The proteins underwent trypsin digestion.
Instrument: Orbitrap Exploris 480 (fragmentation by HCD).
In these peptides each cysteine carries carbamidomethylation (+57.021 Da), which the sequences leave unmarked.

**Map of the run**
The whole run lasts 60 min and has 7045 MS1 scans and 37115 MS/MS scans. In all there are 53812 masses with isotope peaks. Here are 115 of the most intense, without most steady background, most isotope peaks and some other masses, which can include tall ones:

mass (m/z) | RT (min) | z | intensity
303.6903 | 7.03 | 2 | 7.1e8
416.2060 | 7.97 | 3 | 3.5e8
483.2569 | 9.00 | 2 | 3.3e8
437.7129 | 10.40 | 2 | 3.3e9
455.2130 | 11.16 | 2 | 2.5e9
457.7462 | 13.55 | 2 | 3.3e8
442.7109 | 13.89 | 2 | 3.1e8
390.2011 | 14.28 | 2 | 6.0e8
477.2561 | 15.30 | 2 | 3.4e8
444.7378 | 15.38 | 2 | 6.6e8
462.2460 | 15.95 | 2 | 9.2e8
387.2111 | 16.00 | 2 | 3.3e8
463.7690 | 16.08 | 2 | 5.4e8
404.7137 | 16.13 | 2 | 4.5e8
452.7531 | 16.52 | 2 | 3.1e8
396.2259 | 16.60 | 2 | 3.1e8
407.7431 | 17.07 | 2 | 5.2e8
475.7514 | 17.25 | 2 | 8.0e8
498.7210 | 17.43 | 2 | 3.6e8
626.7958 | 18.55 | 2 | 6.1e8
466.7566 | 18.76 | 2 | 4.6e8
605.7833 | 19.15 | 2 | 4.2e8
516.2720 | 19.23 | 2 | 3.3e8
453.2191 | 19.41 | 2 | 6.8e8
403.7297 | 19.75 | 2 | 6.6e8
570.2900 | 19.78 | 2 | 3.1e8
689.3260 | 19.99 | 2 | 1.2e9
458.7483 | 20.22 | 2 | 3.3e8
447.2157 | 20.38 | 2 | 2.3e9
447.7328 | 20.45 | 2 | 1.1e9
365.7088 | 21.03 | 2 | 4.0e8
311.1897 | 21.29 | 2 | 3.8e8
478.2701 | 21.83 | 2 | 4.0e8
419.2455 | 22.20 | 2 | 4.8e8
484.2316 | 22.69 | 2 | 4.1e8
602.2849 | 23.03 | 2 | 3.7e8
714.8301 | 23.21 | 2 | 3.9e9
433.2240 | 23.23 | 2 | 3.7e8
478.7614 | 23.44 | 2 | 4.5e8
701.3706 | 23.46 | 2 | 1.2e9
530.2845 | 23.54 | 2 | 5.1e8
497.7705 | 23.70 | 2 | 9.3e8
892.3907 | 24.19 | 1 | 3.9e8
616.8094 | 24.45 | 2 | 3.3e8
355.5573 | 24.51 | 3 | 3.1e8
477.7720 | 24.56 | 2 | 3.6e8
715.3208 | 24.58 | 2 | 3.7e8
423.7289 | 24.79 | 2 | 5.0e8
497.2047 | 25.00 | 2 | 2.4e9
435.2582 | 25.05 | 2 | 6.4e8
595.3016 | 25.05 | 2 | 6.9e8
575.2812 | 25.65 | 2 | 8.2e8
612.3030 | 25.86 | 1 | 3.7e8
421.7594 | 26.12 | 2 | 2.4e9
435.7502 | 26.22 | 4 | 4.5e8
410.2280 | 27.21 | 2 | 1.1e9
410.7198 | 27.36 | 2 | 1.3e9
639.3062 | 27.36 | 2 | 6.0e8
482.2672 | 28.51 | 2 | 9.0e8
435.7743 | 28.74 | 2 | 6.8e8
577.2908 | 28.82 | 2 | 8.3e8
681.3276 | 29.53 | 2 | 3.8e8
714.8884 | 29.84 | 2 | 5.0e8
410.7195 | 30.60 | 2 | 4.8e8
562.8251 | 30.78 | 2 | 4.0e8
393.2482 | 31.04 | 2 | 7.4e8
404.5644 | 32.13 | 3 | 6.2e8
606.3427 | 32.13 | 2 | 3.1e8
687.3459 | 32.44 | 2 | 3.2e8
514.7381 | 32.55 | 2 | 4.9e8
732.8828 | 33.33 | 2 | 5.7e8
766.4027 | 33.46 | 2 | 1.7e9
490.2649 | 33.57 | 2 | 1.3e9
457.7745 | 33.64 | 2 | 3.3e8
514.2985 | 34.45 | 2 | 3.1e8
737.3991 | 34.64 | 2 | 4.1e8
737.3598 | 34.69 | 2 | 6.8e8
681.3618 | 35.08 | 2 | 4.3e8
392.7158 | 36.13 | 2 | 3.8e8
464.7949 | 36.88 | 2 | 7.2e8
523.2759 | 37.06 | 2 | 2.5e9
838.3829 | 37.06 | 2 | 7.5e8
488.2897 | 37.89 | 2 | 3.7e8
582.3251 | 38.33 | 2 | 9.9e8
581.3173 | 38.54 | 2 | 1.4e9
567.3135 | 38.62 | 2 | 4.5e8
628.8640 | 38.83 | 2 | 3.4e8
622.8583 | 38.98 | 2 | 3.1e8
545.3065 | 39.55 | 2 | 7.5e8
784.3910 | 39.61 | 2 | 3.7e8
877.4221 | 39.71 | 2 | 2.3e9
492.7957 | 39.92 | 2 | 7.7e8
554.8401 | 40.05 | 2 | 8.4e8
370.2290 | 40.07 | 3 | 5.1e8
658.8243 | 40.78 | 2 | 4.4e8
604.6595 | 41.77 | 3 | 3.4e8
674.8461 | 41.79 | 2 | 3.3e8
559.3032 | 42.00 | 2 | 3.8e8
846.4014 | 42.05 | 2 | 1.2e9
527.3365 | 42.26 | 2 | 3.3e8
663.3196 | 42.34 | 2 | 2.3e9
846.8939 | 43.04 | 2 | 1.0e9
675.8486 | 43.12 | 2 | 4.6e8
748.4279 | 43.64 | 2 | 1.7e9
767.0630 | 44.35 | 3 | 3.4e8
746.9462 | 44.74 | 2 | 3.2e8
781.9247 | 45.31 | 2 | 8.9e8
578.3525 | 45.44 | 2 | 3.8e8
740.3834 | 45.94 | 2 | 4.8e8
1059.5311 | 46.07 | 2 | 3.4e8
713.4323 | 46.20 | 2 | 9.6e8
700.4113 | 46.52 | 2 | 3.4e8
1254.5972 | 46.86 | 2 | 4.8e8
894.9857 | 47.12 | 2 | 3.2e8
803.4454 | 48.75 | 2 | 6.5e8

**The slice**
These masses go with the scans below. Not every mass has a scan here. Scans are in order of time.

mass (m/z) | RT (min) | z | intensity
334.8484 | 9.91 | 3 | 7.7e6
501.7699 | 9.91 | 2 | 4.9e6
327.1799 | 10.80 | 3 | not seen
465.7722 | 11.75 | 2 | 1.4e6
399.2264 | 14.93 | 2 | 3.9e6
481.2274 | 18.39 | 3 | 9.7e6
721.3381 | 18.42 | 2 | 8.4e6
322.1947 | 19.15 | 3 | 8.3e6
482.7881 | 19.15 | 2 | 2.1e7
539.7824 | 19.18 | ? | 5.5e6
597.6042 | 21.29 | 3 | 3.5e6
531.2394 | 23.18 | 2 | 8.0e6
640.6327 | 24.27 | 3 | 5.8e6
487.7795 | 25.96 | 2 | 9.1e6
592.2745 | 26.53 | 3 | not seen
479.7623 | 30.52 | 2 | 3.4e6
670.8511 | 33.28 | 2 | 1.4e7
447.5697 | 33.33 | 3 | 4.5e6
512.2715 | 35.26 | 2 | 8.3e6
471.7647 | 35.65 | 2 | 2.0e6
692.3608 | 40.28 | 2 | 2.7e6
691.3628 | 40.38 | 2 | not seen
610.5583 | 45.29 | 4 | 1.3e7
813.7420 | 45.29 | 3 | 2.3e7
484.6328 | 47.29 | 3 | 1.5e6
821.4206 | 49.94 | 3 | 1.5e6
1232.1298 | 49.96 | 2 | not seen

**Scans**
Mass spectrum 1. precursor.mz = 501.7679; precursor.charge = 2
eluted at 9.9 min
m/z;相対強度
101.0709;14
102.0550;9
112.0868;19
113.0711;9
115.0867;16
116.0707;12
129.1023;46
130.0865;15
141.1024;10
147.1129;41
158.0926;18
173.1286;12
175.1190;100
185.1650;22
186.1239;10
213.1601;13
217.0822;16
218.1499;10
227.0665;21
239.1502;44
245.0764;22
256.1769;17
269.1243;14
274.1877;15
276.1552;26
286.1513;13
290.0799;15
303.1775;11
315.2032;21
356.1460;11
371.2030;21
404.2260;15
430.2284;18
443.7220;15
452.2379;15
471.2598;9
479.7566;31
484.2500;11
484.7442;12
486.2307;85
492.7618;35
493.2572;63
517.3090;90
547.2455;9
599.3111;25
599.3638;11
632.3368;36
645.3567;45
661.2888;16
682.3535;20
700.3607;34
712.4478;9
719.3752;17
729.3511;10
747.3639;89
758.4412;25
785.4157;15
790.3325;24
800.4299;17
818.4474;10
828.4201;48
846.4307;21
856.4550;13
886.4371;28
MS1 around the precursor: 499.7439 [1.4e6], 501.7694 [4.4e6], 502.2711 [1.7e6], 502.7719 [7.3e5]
Interpreted peaks: 101.0709 [imm. Q] | 112.0868 [imm. R-NH3] | 158.0926 [y1-NH3] | 175.1190 [y1] | 239.1502 [b2-NH3] | 256.1769 [b2] | 286.1513 [y2-NH3] | 303.1775 [y2] | 371.2030 [b3] | 404.2260 [y3] | 443.7220 [y7-NH3²⁺] | 452.2379 [y7²⁺] | 486.2307 [b4] | 492.7618 [precursor-H2O²⁺] | 493.2572 [precursor-NH3²⁺] | 517.3090 [y4] | 599.3111 [b5] | 632.3368 [y5] | 682.3535 [b6-H2O] | 700.3607 [b6] | 729.3511 [y6-H2O] | 747.3639 [y6] | 800.4299 [a7] | 828.4201 [b7] | 886.4371 [y7-NH3]
Leading candidate: VRDDLTQR
P(correct): 0.99

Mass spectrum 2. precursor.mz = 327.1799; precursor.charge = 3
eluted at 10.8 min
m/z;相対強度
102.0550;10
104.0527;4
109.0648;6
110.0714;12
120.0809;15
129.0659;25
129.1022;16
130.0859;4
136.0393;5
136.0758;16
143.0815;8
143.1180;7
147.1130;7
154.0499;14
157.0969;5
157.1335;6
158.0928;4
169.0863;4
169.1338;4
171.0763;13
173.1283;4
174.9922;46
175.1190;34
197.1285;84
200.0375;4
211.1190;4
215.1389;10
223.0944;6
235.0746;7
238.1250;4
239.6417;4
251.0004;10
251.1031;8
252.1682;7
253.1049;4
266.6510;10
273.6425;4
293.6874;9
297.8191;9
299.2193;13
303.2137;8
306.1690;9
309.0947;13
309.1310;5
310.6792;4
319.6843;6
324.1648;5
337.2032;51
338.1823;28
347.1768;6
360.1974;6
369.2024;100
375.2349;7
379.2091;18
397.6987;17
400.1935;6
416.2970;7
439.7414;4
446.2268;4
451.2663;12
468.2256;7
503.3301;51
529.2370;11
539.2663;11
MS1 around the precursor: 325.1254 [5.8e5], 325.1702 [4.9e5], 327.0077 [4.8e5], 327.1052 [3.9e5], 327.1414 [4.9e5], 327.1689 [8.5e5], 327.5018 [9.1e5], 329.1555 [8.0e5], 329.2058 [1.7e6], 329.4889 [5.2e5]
Interpreted peaks: 102.0550 [a1] | 104.0527 [imm. M] | 158.0928 [y1-NH3] | 175.1190 [y1] | 215.1389 [a2] | 252.1682 [y4²⁺] | 303.2137 [y2] | 337.2032 [y6-CH4SO²⁺] | 360.1974 [y6-H2O²⁺] | 369.2024 [y6²⁺] | 416.2970 [y3] | 503.3301 [y4]
Leading candidate: EISM(ox)SIKR
P(correct): 0.99

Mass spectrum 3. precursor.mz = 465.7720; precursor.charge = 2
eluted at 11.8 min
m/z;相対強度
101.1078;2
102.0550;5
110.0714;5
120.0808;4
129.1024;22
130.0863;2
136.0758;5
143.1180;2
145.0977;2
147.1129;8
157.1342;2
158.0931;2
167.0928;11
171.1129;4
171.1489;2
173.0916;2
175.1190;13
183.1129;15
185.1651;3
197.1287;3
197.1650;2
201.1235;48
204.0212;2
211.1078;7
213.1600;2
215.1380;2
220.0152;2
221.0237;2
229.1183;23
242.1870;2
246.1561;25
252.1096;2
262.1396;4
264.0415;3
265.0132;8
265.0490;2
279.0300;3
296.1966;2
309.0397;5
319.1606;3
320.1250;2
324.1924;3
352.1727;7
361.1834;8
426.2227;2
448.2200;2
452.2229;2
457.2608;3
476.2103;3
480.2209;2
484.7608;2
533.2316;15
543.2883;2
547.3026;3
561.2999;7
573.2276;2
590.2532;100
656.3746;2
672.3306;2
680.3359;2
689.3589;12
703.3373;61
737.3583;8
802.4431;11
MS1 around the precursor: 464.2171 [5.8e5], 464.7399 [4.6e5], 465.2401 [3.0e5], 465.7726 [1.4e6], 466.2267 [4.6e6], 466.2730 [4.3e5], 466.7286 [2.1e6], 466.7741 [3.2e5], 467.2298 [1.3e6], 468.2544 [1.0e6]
Interpreted peaks: 101.1078 [a1] | 158.0931 [y1-NH3] | 175.1190 [y1] | 242.1870 [b2] | 361.1834 [y3] | 457.2608 [precursor-NH3²⁺] | 543.2883 [y5-H2O] | 561.2999 [y5] | 672.3306 [y6-NH3] | 689.3589 [y6] | 802.4431 [y7]
Leading candidate: KLQSIADR
P(correct): 0.90

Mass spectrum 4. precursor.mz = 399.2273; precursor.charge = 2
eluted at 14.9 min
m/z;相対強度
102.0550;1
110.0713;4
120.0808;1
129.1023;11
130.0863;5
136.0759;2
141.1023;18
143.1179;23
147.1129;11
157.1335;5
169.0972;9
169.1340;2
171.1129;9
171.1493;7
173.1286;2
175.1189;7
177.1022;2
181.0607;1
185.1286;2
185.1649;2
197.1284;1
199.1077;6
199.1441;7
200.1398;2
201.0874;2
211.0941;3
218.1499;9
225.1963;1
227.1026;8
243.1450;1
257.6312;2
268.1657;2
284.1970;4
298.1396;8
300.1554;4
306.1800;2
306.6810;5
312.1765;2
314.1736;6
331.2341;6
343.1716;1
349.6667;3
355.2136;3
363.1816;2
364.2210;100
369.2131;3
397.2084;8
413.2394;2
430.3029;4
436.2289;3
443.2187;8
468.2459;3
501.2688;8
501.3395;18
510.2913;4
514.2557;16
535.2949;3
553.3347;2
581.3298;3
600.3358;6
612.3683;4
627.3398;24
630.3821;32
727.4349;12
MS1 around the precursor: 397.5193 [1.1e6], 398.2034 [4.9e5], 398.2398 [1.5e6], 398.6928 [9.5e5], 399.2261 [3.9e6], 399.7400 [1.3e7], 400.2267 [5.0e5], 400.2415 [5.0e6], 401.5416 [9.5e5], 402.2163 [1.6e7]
Interpreted peaks: no assignments
Leading candidate: unknown

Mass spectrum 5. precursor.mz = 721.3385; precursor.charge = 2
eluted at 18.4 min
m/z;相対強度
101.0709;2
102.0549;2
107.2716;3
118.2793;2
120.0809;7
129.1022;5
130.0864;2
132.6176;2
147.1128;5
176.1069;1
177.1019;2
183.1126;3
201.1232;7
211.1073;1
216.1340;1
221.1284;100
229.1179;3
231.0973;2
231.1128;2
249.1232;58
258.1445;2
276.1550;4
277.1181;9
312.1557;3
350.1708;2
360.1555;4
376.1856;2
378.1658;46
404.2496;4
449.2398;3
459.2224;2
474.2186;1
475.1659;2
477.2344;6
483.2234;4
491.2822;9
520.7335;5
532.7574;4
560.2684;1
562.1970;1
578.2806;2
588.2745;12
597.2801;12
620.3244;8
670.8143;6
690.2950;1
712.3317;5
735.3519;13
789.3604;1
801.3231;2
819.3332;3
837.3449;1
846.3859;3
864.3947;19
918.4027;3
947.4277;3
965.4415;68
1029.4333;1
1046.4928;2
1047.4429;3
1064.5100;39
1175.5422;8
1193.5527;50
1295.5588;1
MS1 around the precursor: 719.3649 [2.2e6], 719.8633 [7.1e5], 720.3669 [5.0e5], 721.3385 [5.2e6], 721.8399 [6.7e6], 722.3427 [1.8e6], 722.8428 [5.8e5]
Interpreted peaks: 102.0549 [imm. E] | 120.0809 [imm. F] | 129.1022 [y1-H2O] | 130.0864 [y1-NH3] | 147.1128 [y1] | 183.1126 [int. VT-H2O] | 201.1232 [int. VT] | 211.1073 [int. EV-H2O] | 216.1340 [int. SK] | 221.1284 [a2] | 229.1179 [int. EV] | 231.0973 [int. TE] | 231.1128 [b2-H2O] | 249.1232 [b2] | 258.1445 [y2-H2O] | 276.1550 [y2] | 277.1181 [int. FE] | 350.1708 [a3] | 360.1555 [b3-H2O] | 376.1856 [int. FEV] | 378.1658 [b3] | 404.2496 [y3] | 449.2398 [a4] | 459.2224 [b4-H2O] | 474.2186 [y8-H2O²⁺] | 475.1659 [int. TEDE] | 477.2344 [b4] | 483.2234 [y8²⁺] | 491.2822 [y4] | 532.7574 [y9²⁺] | 560.2684 [b5-H2O] | 578.2806 [b5] | 588.2745 [y10-H2O²⁺] | 597.2801 [y10²⁺] | 620.3244 [y5] | 670.8143 [y11²⁺] | 712.3317 [precursor-H2O²⁺] | 735.3519 [y6] | 846.3859 [y7-H2O] | 864.3947 [y7] | 947.4277 [y8-H2O] | 965.4415 [y8] | 1046.4928 [y9-H2O] | 1064.5100 [y9] | 1175.5422 [y10-H2O] | 1193.5527 [y10] | 1295.5588 [b11]
Leading candidate: TFEVTEDESKEK
P(correct): 0.99

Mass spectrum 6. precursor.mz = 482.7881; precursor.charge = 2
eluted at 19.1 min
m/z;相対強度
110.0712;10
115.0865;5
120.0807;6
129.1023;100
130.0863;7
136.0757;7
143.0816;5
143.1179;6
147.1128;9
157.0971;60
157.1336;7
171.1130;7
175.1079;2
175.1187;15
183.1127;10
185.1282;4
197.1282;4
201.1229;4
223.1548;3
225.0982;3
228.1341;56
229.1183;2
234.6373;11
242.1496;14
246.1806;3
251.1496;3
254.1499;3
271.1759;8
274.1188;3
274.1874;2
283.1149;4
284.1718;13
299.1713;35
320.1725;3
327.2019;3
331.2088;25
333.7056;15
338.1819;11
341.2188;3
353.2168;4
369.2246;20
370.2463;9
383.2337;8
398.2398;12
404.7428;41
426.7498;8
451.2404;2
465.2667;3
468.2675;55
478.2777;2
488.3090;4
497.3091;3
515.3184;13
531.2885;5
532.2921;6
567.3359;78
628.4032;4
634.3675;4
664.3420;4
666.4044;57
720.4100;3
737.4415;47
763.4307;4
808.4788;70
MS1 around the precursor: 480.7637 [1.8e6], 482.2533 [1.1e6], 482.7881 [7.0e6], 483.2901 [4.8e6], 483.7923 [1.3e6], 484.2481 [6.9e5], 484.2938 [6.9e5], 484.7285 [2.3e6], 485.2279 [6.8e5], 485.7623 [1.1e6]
Interpreted peaks: 110.0712 [imm. H] | 115.0865 [int. AA-CO] | 129.1023 [a2] | 143.0816 [int. AA] | 143.1179 [int. VA-CO] | 157.0971 [b2] | 171.1130 [int. VA] | 175.1187 [y1] | 228.1341 [b3] | 242.1496 [int. VAA] | 271.1759 [a4] | 274.1874 [y2] | 284.1718 [y5²⁺] | 299.1713 [b4] | 331.2088 [y3] | 333.7056 [y6²⁺] | 341.2188 [int. VAAV] | 369.2246 [y7²⁺] | 370.2463 [a5] | 398.2398 [b5] | 404.7428 [y8²⁺] | 451.2404 [y4-NH3] | 468.2675 [y4] | 497.3091 [b6] | 567.3359 [y5] | 634.3675 [b7] | 666.4044 [y6] | 720.4100 [y7-NH3] | 737.4415 [y7] | 808.4788 [y8]
Leading candidate: GVAAVVHGVR
P(correct): 0.99

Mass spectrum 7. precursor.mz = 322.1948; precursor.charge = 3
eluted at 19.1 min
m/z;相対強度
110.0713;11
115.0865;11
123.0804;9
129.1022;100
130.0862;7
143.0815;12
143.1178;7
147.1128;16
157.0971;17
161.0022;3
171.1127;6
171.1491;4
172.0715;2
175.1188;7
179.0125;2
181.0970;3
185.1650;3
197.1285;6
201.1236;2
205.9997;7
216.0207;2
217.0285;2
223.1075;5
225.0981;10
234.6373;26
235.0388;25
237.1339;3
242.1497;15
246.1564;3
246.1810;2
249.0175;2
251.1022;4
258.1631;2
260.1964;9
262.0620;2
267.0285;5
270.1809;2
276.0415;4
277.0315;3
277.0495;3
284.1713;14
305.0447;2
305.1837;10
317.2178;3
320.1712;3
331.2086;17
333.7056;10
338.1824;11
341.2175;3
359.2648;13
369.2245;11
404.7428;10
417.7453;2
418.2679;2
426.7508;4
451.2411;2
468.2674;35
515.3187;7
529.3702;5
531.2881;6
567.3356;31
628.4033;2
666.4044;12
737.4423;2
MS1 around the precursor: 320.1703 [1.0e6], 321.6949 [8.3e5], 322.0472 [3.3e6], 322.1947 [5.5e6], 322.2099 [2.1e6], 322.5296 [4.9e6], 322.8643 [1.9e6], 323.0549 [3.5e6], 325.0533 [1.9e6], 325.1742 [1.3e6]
Same neutral mass as scan 6, at another charge and at about the same time. Recurring here: scan 6's y4, y5, y5²⁺, y6, y6²⁺, y7, y7²⁺ and y8²⁺.
Interpreted peaks: 110.0713 [imm. H] | 115.0865 [int. AA-CO] | 129.1022 [a2] | 143.0815 [int. AA] | 143.1178 [int. VA-CO] | 157.0971 [b2] | 171.1127 [int. VA] | 175.1188 [y1] | 234.6373 [y4²⁺] | 237.1339 [int. VH] | 242.1497 [int. VAA] | 270.1809 [int. AVV] | 284.1713 [y5²⁺] | 331.2086 [y3] | 333.7056 [y6²⁺] | 341.2175 [int. VAAV] | 369.2245 [y7²⁺] | 404.7428 [y8²⁺] | 451.2411 [y4-NH3] | 468.2674 [y4] | 567.3356 [y5] | 666.4044 [y6] | 737.4423 [y7]
Leading candidate: GVAAVVHGVR
P(correct): 0.99

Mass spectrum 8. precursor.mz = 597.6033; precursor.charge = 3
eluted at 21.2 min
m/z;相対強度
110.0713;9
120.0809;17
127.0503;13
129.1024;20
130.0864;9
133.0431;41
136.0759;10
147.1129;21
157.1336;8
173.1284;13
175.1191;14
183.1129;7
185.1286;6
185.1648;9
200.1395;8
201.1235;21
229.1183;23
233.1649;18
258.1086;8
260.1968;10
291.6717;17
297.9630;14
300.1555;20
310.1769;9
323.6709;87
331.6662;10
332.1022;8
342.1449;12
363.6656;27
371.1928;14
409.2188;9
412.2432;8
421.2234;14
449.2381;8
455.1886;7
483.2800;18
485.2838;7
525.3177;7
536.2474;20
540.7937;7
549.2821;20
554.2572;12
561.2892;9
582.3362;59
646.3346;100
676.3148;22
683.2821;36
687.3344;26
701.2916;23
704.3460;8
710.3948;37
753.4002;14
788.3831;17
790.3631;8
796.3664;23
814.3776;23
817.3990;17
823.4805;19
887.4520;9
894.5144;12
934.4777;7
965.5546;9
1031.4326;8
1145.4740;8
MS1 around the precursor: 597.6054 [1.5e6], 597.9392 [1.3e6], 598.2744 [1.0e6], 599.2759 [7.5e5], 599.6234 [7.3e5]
Interpreted peaks: 110.0713 [imm. H] | 133.0431 [imm. C(cam)] | 175.1191 [y1] | 291.6717 [y5-CH4SO²⁺] | 323.6709 [y5²⁺] | 332.1022 [int. CGN] | 342.1449 [b6-H2O²⁺] | 421.2234 [y3] | 455.1886 [b4] | 485.2838 [y4-CH4SO] | 536.2474 [b5-H2O] | 549.2821 [y4] | 554.2572 [b5] | 582.3362 [y5-CH4SO] | 646.3346 [y5] | 683.2821 [b6-H2O] | 701.2916 [b6] | 753.4002 [y7-CH4SO] | 796.3664 [b7-H2O] | 814.3776 [b7] | 817.3990 [y7] | 1031.4326 [b9] | 1145.4740 [b10]
Leading candidate: ETSHVM(ox)LCGNPQM(ox)VR
P(correct): 0.99

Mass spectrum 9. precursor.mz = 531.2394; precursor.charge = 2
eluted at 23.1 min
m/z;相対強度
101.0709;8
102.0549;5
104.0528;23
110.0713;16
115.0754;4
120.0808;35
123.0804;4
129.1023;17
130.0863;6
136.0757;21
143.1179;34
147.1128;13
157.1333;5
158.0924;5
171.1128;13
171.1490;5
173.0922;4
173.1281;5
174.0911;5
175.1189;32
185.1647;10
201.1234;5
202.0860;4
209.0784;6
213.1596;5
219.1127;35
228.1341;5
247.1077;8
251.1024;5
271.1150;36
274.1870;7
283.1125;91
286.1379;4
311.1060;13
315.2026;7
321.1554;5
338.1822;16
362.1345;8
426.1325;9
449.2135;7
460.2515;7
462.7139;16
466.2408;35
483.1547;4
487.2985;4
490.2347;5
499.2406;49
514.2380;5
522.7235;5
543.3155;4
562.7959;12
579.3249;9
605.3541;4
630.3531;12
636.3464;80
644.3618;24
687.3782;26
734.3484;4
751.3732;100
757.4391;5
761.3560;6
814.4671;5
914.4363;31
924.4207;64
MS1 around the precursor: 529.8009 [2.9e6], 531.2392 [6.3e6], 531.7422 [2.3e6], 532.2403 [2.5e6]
Interpreted peaks: 101.0709 [imm. Q] | 104.0528 [imm. M] | 136.0757 [imm. Y] | 143.1179 [int. GI-CO] | 158.0924 [y1-NH3] | 171.1128 [int. GI] | 175.1189 [y1] | 247.1077 [b2-CH4SO] | 283.1125 [a2] | 286.1379 [int. DGI] | 311.1060 [b2] | 321.1554 [y2-NH3] | 338.1822 [y2] | 362.1345 [b3-CH4SO] | 426.1325 [b3] | 449.2135 [y3-NH3] | 466.2408 [y3] | 483.1547 [b4] | 499.2406 [precursor-CH4SO²⁺] | 522.7235 [precursor-NH3²⁺] | 579.3249 [y4] | 636.3464 [y5] | 734.3484 [y6-NH3] | 751.3732 [y6] | 914.4363 [y7]
Leading candidate: M(ox)YDGIQYR
P(correct): 0.99

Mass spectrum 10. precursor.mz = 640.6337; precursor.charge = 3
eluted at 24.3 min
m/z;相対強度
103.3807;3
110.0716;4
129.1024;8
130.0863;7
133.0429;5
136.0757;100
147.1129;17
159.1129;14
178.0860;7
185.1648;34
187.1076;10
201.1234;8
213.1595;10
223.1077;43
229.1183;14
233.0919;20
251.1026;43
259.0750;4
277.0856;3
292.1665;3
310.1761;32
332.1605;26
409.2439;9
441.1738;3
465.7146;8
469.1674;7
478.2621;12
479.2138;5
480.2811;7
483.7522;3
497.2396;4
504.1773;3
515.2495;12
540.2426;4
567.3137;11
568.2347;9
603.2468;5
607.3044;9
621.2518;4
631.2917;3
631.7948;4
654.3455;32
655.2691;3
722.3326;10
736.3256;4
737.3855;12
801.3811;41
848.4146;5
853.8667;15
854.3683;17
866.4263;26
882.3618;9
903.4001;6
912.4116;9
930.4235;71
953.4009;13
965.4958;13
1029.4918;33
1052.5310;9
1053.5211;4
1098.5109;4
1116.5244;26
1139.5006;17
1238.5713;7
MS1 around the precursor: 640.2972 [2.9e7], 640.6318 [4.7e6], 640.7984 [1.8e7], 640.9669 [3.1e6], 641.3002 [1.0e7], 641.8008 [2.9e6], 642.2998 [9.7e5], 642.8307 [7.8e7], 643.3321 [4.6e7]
Interpreted peaks: 110.0716 [imm. H] | 133.0429 [imm. C(cam)] | 478.2621 [y4] | 607.3044 [y5] | 722.3326 [y6] | 882.3618 [y7] | 953.4009 [y8] | 1139.5006 [y10]
Leading candidate: QVDADHLSVACDETTTR via the M+2 peak
P(correct): 0.60
Next best: Q(deam)VDADHLSVACDETTTR via the M+1 peak [0.15]; something unlisted [0.25]

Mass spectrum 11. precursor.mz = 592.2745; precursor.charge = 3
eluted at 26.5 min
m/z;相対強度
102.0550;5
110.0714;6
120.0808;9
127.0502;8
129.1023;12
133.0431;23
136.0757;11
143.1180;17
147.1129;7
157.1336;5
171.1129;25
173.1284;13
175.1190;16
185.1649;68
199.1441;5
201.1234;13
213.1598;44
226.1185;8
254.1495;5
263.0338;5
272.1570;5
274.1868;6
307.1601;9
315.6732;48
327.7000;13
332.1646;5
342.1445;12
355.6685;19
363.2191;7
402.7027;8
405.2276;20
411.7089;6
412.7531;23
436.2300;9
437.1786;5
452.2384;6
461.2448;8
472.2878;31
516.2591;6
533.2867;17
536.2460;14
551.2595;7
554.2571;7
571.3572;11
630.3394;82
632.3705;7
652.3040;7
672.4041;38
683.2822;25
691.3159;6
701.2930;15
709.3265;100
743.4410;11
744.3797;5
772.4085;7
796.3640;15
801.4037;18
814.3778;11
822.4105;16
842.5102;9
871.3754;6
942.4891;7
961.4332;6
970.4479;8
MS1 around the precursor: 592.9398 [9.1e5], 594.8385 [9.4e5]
Against scan 8, the neutral mass is about 15.99 Da lighter. Recurring here: scan 8's b5, b6, b7 and y1. Shifted by that mass, divided by the ion's charge: that scan's y3 to 405.2276, y4 to 533.2867, y5 to 630.3394, y5²⁺ to 315.6732, y7 to 801.4037.
Interpreted peaks: 102.0550 [a1] | 110.0714 [imm. H] | 133.0431 [imm. C(cam)] | 175.1190 [y1] | 274.1868 [y2] | 307.1601 [y5-NH3²⁺] | 315.6732 [y5²⁺] | 342.1445 [b6-H2O²⁺] | 405.2276 [y3] | 437.1786 [b4-H2O] | 516.2591 [y4-NH3] | 533.2867 [y4] | 536.2460 [b5-H2O] | 554.2571 [b5] | 630.3394 [y5] | 652.3040 [y11-NH3²⁺] | 683.2822 [b6-H2O] | 701.2930 [b6] | 744.3797 [y6] | 796.3640 [b7-H2O] | 801.4037 [y7] | 814.3778 [b7] | 961.4332 [y8]
Leading candidate: ETSHVM(ox)LCGNPQMVR
P(correct): 0.99

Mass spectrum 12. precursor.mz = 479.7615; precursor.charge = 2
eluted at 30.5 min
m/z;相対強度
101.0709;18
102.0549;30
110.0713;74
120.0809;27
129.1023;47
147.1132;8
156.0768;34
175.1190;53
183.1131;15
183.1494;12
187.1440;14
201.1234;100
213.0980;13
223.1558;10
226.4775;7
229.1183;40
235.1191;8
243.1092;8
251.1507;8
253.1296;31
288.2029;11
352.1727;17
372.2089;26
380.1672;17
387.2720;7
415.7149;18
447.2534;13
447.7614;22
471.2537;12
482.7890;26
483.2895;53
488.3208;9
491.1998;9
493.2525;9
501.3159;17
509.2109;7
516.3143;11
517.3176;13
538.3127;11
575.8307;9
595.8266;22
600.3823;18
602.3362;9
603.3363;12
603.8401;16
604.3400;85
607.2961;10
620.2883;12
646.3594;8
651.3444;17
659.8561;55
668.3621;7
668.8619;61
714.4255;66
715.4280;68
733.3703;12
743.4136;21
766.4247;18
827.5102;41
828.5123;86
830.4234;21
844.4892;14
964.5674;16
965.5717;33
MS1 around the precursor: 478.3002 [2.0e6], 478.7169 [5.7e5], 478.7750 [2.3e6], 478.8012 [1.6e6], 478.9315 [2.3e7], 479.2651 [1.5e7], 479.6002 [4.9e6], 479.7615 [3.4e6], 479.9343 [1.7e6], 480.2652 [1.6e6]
Interpreted peaks: 110.0713 [imm. H] | 120.0809 [imm. F] | 156.0768 [y1] | 213.0980 [y2] | 415.7149 [y7²⁺] | 447.7614 [precursor-CH4SO²⁺] | 471.2537 [precursor-NH3²⁺] | 620.2883 [y5] | 733.3703 [y6] | 766.4247 [y7-CH4SO] | 830.4234 [y7]
Leading candidate: KPLFM(ox)IGH
P(correct): 0.85
Next best: something unlisted [0.15]

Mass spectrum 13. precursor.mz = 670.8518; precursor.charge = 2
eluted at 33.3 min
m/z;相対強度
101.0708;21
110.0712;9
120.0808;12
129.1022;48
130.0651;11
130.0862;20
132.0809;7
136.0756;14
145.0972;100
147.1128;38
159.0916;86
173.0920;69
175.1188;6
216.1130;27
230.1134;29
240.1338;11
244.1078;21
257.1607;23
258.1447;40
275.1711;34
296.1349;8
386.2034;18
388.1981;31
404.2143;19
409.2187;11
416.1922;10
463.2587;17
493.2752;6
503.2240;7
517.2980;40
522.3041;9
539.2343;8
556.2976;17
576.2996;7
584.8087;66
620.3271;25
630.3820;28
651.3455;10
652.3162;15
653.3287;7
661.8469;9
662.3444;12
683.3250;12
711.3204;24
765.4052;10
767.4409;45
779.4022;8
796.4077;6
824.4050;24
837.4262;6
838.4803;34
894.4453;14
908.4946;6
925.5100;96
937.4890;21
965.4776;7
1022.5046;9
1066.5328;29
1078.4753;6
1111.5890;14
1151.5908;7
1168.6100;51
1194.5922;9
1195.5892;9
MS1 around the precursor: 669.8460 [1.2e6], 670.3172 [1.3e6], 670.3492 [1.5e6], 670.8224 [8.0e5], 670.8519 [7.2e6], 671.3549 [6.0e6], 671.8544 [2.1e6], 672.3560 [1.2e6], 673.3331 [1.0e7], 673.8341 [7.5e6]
Interpreted peaks: 101.0708 [imm. Q] | 110.0712 [imm. H] | 129.1022 [y1-H2O] | 130.0862 [y1-NH3] | 145.0972 [a2] | 147.1128 [y1] | 159.0916 [imm. W] | 173.0920 [b2] | 216.1130 [int. GW-CO] | 230.1134 [b3] | 244.1078 [int. GW] | 257.1607 [y2-H2O] | 258.1447 [y2-NH3] | 275.1711 [y2] | 296.1349 [int. SAH] | 386.2034 [y3-H2O] | 388.1981 [a4] | 404.2143 [y3] | 409.2187 [int. SAHI] | 416.1922 [b4] | 463.2587 [y8²⁺] | 493.2752 [int. HILE] | 503.2240 [b5] | 517.2980 [y4] | 556.2976 [y9²⁺] | 576.2996 [y10-NH3²⁺] | 584.8087 [y10²⁺] | 620.3271 [y11²⁺] | 630.3820 [y5] | 661.8469 [precursor-H2O²⁺] | 662.3444 [precursor-NH3²⁺] | 683.3250 [a7] | 711.3204 [b7] | 767.4409 [y6] | 796.4077 [a8] | 824.4050 [b8] | 838.4803 [y7] | 925.5100 [y8] | 937.4890 [b9] | 1066.5328 [b10] | 1111.5890 [y9] | 1151.5908 [y10-NH3] | 1168.6100 [y10] | 1194.5922 [b11] | 1195.5892 [b11+i]
Leading candidate: TAGWSAHILEQK
P(correct): 0.99

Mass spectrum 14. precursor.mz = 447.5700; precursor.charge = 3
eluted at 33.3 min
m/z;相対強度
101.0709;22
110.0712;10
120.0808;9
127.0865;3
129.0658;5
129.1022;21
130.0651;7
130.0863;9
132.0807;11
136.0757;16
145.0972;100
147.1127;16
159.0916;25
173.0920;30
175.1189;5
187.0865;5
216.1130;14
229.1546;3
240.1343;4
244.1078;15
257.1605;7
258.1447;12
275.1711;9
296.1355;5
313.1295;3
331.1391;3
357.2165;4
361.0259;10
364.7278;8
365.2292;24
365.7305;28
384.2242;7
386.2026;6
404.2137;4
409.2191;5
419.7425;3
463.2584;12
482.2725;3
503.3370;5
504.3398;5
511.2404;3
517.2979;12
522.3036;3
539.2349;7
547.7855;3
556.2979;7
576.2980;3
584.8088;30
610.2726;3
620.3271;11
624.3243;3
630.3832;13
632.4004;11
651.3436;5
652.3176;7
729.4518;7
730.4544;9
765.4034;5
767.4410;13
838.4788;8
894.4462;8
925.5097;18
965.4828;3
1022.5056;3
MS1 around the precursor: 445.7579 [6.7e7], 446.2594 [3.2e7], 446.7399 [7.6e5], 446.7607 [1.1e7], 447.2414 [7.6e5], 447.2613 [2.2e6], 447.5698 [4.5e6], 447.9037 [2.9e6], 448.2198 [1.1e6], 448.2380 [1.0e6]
The same neutral mass as scan 13, at another charge and at about the same time. The peaks in common include scan 13's y5, y6, y7, y8, y8²⁺, y9²⁺, y10²⁺ and y11²⁺.
Interpreted peaks: 101.0709 [imm. Q] | 110.0712 [imm. H] | 129.0658 [int. AG] | 129.1022 [y1-H2O] | 130.0863 [y1-NH3] | 145.0972 [a2] | 147.1127 [y1] | 159.0916 [imm. W] | 173.0920 [b2] | 216.1130 [int. GW-CO] | 244.1078 [int. GW] | 257.1605 [y2-H2O] | 258.1447 [y2-NH3] | 275.1711 [y2] | 296.1355 [int. SAH] | 313.1295 [int. GWS-H2O] | 331.1391 [int. GWS] | 384.2242 [y6²⁺] | 386.2026 [y3-H2O] | 404.2137 [y3] | 409.2191 [int. SAHI] | 419.7425 [y7²⁺] | 463.2584 [y8²⁺] | 517.2979 [y4] | 547.7855 [y9-NH3²⁺] | 556.2979 [y9²⁺] | 576.2980 [y10-NH3²⁺] | 584.8088 [y10²⁺] | 620.3271 [y11²⁺] | 630.3832 [y5] | 767.4410 [y6] | 838.4788 [y7] | 925.5097 [y8]
Leading candidate: TAGWSAHILEQK
P(correct): 0.99

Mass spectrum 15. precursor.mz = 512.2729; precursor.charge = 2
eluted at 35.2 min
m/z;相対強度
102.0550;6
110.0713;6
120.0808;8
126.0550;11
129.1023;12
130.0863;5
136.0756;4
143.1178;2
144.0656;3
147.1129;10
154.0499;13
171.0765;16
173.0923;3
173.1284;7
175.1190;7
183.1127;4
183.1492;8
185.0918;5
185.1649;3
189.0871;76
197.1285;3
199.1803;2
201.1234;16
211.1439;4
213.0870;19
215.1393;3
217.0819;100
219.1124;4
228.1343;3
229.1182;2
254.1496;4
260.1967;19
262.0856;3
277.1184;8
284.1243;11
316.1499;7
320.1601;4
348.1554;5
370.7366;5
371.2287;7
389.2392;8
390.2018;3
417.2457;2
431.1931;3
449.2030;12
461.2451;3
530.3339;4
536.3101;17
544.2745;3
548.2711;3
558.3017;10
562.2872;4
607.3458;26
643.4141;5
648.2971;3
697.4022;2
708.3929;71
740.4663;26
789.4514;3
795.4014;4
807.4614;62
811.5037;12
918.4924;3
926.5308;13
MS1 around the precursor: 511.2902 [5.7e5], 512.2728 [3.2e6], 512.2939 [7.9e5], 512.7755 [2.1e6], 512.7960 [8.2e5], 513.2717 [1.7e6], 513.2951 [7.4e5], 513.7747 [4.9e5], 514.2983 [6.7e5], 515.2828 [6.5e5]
Interpreted peaks: 102.0550 [imm. E] | 120.0808 [imm. F] | 129.1023 [y1-H2O] | 130.0863 [y1-NH3] | 147.1129 [y1] | 173.0923 [int. TA] | 173.1284 [int. VT-CO] | 183.1127 [int. VT-H2O] | 189.0871 [a2] | 201.1234 [int. VT] | 217.0819 [b2] | 219.1124 [int. AF] | 229.1182 [int. EV] | 260.1967 [y2] | 277.1184 [int. FE] | 316.1499 [b3] | 320.1601 [int. TAF] | 348.1554 [int. AFE] | 371.2287 [y3-H2O] | 389.2392 [y3] | 390.2018 [int. FEL] | 449.2030 [int. TAFE] | 536.3101 [y4] | 607.3458 [y5] | 708.3929 [y6] | 789.4514 [y7-H2O] | 807.4614 [y7] | 918.4924 [y8-H2O]
Leading candidate: SEVTAFELK
P(correct): 0.99

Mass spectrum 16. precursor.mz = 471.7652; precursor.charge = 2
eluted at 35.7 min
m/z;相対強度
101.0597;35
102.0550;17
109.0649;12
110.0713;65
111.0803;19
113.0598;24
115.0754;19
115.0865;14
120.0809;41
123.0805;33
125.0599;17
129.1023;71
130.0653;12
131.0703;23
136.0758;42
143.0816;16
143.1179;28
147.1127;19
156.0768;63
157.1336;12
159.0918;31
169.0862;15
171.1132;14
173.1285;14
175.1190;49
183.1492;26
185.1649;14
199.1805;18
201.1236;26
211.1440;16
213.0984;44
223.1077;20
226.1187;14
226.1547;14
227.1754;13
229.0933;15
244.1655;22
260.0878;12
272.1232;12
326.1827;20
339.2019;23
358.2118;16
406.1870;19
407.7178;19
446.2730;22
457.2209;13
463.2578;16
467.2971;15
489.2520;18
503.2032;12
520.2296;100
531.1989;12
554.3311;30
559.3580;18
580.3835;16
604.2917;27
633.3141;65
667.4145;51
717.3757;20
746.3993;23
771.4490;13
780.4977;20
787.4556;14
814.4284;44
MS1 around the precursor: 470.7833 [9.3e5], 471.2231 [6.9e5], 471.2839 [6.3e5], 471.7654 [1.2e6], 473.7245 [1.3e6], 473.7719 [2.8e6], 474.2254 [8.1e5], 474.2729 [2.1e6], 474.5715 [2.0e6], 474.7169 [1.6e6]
Compared with scan 12, this peptide measures about 15.99 Da lighter. The peaks in common include scan 12's y1 and y2. Moved by the same mass, divided by the ion's charge: scan 12's y5 to 604.2917, y6 to 717.3757, y7 to 814.4284, y7²⁺ to 407.7178.
Interpreted peaks: 110.0713 [imm. H] | 120.0809 [imm. F] | 156.0768 [y1] | 213.0984 [y2] | 226.1547 [b2] | 326.1827 [y3] | 358.2118 [int. PLF] | 407.7178 [y7²⁺] | 457.2209 [y4] | 489.2520 [int. PLFM] | 604.2917 [y5] | 717.3757 [y6] | 787.4556 [b7] | 814.4284 [y7]
Leading candidate: KPLFMIGH
P(correct): 0.99

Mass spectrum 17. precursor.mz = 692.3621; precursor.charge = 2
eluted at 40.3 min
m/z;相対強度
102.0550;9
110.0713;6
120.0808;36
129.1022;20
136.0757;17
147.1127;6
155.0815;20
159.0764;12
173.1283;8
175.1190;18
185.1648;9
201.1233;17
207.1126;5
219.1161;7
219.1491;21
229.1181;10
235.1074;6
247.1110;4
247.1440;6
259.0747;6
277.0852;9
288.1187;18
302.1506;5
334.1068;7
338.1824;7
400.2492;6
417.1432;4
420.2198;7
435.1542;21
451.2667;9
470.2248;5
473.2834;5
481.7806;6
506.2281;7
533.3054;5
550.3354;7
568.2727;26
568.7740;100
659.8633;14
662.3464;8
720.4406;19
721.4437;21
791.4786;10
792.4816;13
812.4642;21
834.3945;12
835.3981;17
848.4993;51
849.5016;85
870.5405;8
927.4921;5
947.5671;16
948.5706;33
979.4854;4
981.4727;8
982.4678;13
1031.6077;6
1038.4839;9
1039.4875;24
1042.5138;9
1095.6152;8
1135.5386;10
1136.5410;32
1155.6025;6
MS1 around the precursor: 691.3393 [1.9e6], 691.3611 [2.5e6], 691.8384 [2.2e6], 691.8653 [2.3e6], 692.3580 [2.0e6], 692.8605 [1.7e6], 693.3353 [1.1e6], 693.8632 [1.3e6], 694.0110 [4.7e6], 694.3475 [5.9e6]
Interpreted peaks: 102.0550 [imm. E] | 136.0757 [imm. Y] | 159.0764 [b2] | 175.1190 [y1] | 288.1187 [b3] | 334.1068 [int. GEM(ox)] | 338.1824 [y2] | 417.1432 [b4-H2O] | 435.1542 [b4] | 451.2667 [y3] | 470.2248 [b5-CH4SO] | 533.3054 [y4-NH3] | 550.3354 [y4] | 720.4406 [y6] | 721.4437 [y6+i] | 791.4786 [y7] | 792.4816 [y7+i] | 848.4993 [y8] | 849.5016 [y8+i] | 947.5671 [y9] | 948.5706 [y9+i]
Leading candidate: TGEM(ox)VGAGLVLYR via the M+2 peak
P(correct): 0.99

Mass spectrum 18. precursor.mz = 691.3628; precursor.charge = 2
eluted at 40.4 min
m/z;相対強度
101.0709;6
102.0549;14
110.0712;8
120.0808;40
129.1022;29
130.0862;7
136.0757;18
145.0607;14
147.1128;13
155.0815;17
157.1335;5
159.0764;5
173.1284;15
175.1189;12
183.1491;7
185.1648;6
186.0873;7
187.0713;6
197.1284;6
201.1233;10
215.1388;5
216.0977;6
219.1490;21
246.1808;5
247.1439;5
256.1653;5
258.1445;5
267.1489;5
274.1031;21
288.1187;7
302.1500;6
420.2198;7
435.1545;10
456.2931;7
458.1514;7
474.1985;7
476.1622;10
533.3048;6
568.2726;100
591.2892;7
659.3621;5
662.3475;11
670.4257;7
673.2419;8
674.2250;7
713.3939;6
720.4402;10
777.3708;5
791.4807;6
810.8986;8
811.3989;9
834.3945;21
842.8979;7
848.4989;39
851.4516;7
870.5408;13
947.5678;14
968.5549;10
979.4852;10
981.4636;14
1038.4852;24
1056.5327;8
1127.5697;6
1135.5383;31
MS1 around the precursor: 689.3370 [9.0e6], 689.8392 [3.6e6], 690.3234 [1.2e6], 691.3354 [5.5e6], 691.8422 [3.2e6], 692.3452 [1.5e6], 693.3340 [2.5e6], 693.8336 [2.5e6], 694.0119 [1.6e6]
Interpreted peaks: 102.0549 [imm. E] | 136.0757 [imm. Y] | 159.0764 [b2] | 175.1189 [y1] | 288.1187 [b3] | 435.1545 [b4] | 533.3048 [y4-NH3] | 659.3621 [precursor-CH4SO²⁺] | 720.4402 [y6] | 791.4807 [y7] | 848.4989 [y8] | 947.5678 [y9]
Leading candidate: TGEM(ox)VGAGLVLYR
P(correct): 0.99

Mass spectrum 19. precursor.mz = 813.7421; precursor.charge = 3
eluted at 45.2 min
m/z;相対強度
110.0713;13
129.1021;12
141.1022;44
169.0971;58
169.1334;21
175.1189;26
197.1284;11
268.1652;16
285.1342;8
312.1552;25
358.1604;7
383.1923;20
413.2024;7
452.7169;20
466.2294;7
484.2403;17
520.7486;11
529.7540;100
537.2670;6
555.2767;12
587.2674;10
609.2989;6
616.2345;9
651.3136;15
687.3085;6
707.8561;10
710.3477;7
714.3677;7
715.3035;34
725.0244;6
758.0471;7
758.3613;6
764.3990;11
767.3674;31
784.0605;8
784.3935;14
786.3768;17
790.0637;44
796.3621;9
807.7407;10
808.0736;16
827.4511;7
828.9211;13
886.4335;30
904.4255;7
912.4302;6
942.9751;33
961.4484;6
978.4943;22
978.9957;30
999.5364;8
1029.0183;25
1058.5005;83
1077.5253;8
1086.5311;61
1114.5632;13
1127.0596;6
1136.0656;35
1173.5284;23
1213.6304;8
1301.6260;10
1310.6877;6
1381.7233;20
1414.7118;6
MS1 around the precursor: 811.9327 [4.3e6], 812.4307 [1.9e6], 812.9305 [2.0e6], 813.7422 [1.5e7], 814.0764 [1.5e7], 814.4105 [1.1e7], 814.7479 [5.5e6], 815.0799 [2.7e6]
Interpreted peaks: 110.0713 [imm. H] | 141.1022 [a2] | 169.0971 [b2] | 169.1334 [int. PV-CO] | 175.1189 [y1] | 197.1284 [int. PV] | 268.1652 [b3] | 312.1552 [int. PVD] | 358.1604 [int. IDE] | 383.1923 [b4] | 413.2024 [int. PVDT] | 452.7169 [y8²⁺] | 466.2294 [b5-H2O] | 484.2403 [b5] | 520.7486 [y10-H2O²⁺] | 529.7540 [y10²⁺] | 537.2670 [b6-H2O] | 555.2767 [b6] | 587.2674 [y11²⁺] | 609.2989 [y5] | 651.3136 [y12²⁺] | 707.8561 [y13²⁺] | 710.3477 [y6] | 764.3990 [y14²⁺] | 767.3674 [y7] | 790.0637 [y22³⁺] | 807.7407 [precursor-H2O³⁺] | 808.0736 [precursor-NH3³⁺] | 828.9211 [y15²⁺] | 886.4335 [y16²⁺] | 904.4255 [y8] | 912.4302 [b9] | 942.9751 [y17²⁺] | 961.4484 [y9] | 978.4943 [y18²⁺] | 978.9957 [y18²⁺+i] | 1029.0183 [y19²⁺] | 1058.5005 [y10] | 1077.5253 [y20-H2O²⁺] | 1086.5311 [y20²⁺] | 1127.0596 [y21-H2O²⁺] | 1136.0656 [y21²⁺] | 1173.5284 [y11] | 1301.6260 [y12] | 1381.7233 [b13] | 1414.7118 [y13]
Leading candidate: APVDTAIDELLKDPGHGTGVYDR
P(correct): 0.99

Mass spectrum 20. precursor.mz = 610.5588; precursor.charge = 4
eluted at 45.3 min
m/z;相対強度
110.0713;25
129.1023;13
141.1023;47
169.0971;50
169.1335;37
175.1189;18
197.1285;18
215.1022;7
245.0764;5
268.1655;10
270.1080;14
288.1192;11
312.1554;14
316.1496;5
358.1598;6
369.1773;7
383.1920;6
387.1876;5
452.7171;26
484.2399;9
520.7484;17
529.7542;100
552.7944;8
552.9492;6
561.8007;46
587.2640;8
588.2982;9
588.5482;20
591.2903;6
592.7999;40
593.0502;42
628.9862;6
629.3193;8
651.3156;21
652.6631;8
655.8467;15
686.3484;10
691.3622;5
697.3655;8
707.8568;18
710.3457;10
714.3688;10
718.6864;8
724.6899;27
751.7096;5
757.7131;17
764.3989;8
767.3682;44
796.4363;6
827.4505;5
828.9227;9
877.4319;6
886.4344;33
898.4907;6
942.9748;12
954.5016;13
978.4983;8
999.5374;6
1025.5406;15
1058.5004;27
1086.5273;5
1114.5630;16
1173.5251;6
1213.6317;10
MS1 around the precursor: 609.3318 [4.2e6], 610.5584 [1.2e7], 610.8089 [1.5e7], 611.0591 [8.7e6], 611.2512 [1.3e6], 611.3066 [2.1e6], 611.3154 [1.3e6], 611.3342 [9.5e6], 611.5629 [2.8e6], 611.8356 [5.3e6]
The same neutral mass as scan 19, in a different charge state and at about the same time. Shared peaks include scan 19's y12²⁺, y13²⁺, y14²⁺, y15²⁺, y16²⁺, y17²⁺, y18²⁺ and y20²⁺.
Interpreted peaks: 110.0713 [imm. H] | 141.1023 [a2] | 169.0971 [b2] | 169.1335 [int. PV-CO] | 175.1189 [y1] | 197.1285 [int. PV] | 215.1022 [int. VD] | 245.0764 [int. DE] | 268.1655 [b3] | 270.1080 [int. DPG] | 288.1192 [int. DTA] | 312.1554 [int. PVD] | 316.1496 [int. VDT] | 358.1598 [int. IDE] | 383.1920 [b4] | 387.1876 [int. VDTA] | 452.7171 [y8²⁺] | 484.2399 [b5] | 520.7484 [y10-H2O²⁺] | 529.7542 [y10²⁺] | 552.9492 [y15³⁺] | 587.2640 [y11²⁺] | 591.2903 [y16³⁺] | 592.7999 [y22⁴⁺] | 593.0502 [y22⁴⁺+i] | 628.9862 [y17³⁺] | 629.3193 [y17³⁺+i] | 651.3156 [y12²⁺] | 652.6631 [y18³⁺] | 686.3484 [y19³⁺] | 691.3622 [b13²⁺] | 707.8568 [y13²⁺] | 710.3457 [y6] | 724.6899 [y20³⁺] | 757.7131 [y21³⁺] | 764.3989 [y14²⁺] | 767.3682 [y7] | 828.9227 [y15²⁺] | 877.4319 [y16-H2O²⁺] | 886.4344 [y16²⁺] | 942.9748 [y17²⁺] | 978.4983 [y18²⁺] | 1058.5004 [y10] | 1086.5273 [y20²⁺] | 1173.5251 [y11]
Leading candidate: APVDTAIDELLKDPGHGTGVYDR
P(correct): 0.99

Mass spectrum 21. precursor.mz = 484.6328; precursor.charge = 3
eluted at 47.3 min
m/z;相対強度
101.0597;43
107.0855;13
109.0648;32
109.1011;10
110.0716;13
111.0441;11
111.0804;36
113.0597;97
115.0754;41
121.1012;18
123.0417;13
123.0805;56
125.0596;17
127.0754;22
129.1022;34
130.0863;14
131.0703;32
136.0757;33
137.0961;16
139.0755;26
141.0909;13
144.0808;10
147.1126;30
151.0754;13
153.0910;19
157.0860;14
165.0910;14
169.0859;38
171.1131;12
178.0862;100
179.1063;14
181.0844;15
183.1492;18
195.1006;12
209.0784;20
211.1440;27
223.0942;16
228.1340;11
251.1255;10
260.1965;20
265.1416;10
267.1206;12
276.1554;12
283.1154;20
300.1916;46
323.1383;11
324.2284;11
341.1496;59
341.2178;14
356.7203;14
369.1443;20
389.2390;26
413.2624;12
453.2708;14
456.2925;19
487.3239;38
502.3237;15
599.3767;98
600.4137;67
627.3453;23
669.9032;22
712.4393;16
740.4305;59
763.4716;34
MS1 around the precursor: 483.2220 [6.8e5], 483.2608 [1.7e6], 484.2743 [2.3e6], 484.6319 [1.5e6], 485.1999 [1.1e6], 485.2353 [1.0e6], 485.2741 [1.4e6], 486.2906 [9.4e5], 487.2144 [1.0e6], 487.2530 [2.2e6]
Interpreted peaks: 129.1022 [y1-H2O] | 130.0863 [y1-NH3] | 147.1126 [y1] | 171.1131 [b2] | 276.1554 [y2] | 300.1916 [y5²⁺] | 324.2284 [int. LLP] | 389.2390 [y3] | 453.2708 [int. PLLE] | 502.3237 [y4] | 599.3767 [y5] | 627.3453 [b6] | 669.9032 [y12²⁺] | 712.4393 [a7] | 740.4305 [b7]
Leading candidate: IGNVKDLLPLLEK
P(correct): 0.99

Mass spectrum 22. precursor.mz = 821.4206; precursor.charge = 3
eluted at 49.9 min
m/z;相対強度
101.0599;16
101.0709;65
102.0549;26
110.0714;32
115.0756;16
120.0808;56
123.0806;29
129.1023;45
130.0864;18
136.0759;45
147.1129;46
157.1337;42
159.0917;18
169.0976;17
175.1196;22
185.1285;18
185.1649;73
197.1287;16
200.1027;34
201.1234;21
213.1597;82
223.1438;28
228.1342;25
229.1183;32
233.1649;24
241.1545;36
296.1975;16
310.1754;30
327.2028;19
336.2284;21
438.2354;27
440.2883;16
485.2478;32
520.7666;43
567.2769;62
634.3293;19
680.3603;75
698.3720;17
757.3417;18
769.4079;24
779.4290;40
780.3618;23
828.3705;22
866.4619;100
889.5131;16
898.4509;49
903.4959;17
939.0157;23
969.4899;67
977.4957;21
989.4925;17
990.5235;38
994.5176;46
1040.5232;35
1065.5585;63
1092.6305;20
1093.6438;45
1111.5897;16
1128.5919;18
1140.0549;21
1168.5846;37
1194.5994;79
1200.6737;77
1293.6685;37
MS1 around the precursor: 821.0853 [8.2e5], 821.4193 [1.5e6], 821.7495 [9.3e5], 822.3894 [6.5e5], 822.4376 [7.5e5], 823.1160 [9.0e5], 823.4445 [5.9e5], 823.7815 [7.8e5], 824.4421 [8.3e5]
Interpreted peaks: 101.0709 [imm. Q] | 102.0549 [imm. E] | 129.1023 [y1-H2O] | 130.0864 [y1-NH3] | 136.0759 [imm. Y] | 147.1129 [y1] | 185.1649 [a2] | 200.1027 [int. AQ] | 201.1234 [int. VE-CO] | 213.1597 [b2] | 228.1342 [int. QV] | 229.1183 [int. VE] | 310.1754 [y2] | 327.2028 [b4] | 438.2354 [y3] | 440.2883 [b5] | 567.2769 [y4] | 680.3603 [y5] | 698.3720 [b7] | 769.4079 [b8] | 779.4290 [y6] | 866.4619 [y7] | 898.4509 [b9] | 969.4899 [b10] | 977.4957 [y8-NH3] | 994.5176 [y8] | 1040.5232 [b11] | 1065.5585 [y9] | 1168.5846 [b12] | 1194.5994 [y10] | 1293.6685 [y11]
Leading candidate: IVGGIEEAEAAQVEAQSVLEQYK via the M+1 peak
P(correct): 0.99

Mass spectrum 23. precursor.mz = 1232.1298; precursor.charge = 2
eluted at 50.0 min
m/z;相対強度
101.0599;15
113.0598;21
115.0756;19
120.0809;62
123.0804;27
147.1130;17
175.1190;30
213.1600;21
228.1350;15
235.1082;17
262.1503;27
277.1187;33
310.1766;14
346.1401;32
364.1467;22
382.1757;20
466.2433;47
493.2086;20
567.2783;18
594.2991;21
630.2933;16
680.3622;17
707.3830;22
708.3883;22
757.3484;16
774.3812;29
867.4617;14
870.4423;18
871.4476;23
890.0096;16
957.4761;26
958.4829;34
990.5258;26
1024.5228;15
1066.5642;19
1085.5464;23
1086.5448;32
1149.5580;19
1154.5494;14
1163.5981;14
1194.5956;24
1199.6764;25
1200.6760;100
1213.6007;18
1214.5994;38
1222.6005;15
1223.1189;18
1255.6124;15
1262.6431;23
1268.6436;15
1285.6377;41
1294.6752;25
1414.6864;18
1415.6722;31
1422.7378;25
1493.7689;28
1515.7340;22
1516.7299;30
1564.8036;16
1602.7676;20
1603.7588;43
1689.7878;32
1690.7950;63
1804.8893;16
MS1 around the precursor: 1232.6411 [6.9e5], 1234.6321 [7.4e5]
Interpreted peaks: 147.1130 [y1] | 213.1600 [b2] | 310.1766 [y2] | 567.2783 [y4] | 680.3622 [y5] | 1194.5956 [y10]
Leading candidate: IVGGIEEAEAAQVEAQSVLEQYK via the M+2 peak
P(correct): 0.45
Next best: IVGGIEEAEAAQ(deam)VEAQSVLEQYK via the M+1 peak [0.20]; something unlisted [0.35]

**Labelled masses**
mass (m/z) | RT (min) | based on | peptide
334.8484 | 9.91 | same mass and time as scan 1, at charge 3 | VRDDLTQR
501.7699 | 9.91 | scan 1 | VRDDLTQR
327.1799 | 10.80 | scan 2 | EISM(ox)SIKR
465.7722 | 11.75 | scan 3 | KLQSIADR
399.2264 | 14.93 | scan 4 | unlabelled
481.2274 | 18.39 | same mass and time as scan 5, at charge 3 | TFEVTEDESKEK
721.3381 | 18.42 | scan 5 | TFEVTEDESKEK
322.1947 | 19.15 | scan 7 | GVAAVVHGVR
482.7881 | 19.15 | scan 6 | GVAAVVHGVR
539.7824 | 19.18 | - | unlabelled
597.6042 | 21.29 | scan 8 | ETSHVM(ox)LCGNPQM(ox)VR
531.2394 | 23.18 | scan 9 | M(ox)YDGIQYR
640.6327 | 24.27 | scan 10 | QVDADHLSVACDETTTR via the M+2 peak (uncertain)
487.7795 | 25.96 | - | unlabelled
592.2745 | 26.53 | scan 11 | ETSHVM(ox)LCGNPQMVR
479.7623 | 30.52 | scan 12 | KPLFM(ox)IGH
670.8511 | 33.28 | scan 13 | TAGWSAHILEQK
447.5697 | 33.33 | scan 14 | TAGWSAHILEQK
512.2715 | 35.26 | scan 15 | SEVTAFELK
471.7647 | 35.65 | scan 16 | KPLFMIGH
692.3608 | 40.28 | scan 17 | TGEM(ox)VGAGLVLYR via the M+2 peak
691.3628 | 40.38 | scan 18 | TGEM(ox)VGAGLVLYR
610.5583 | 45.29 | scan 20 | APVDTAIDELLKDPGHGTGVYDR
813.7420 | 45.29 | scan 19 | APVDTAIDELLKDPGHGTGVYDR
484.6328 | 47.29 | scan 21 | IGNVKDLLPLLEK
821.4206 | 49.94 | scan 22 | IVGGIEEAEAAQVEAQSVLEQYK via the M+1 peak
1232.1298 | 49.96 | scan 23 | IVGGIEEAEAAQVEAQSVLEQYK via the M+2 peak (only a guess)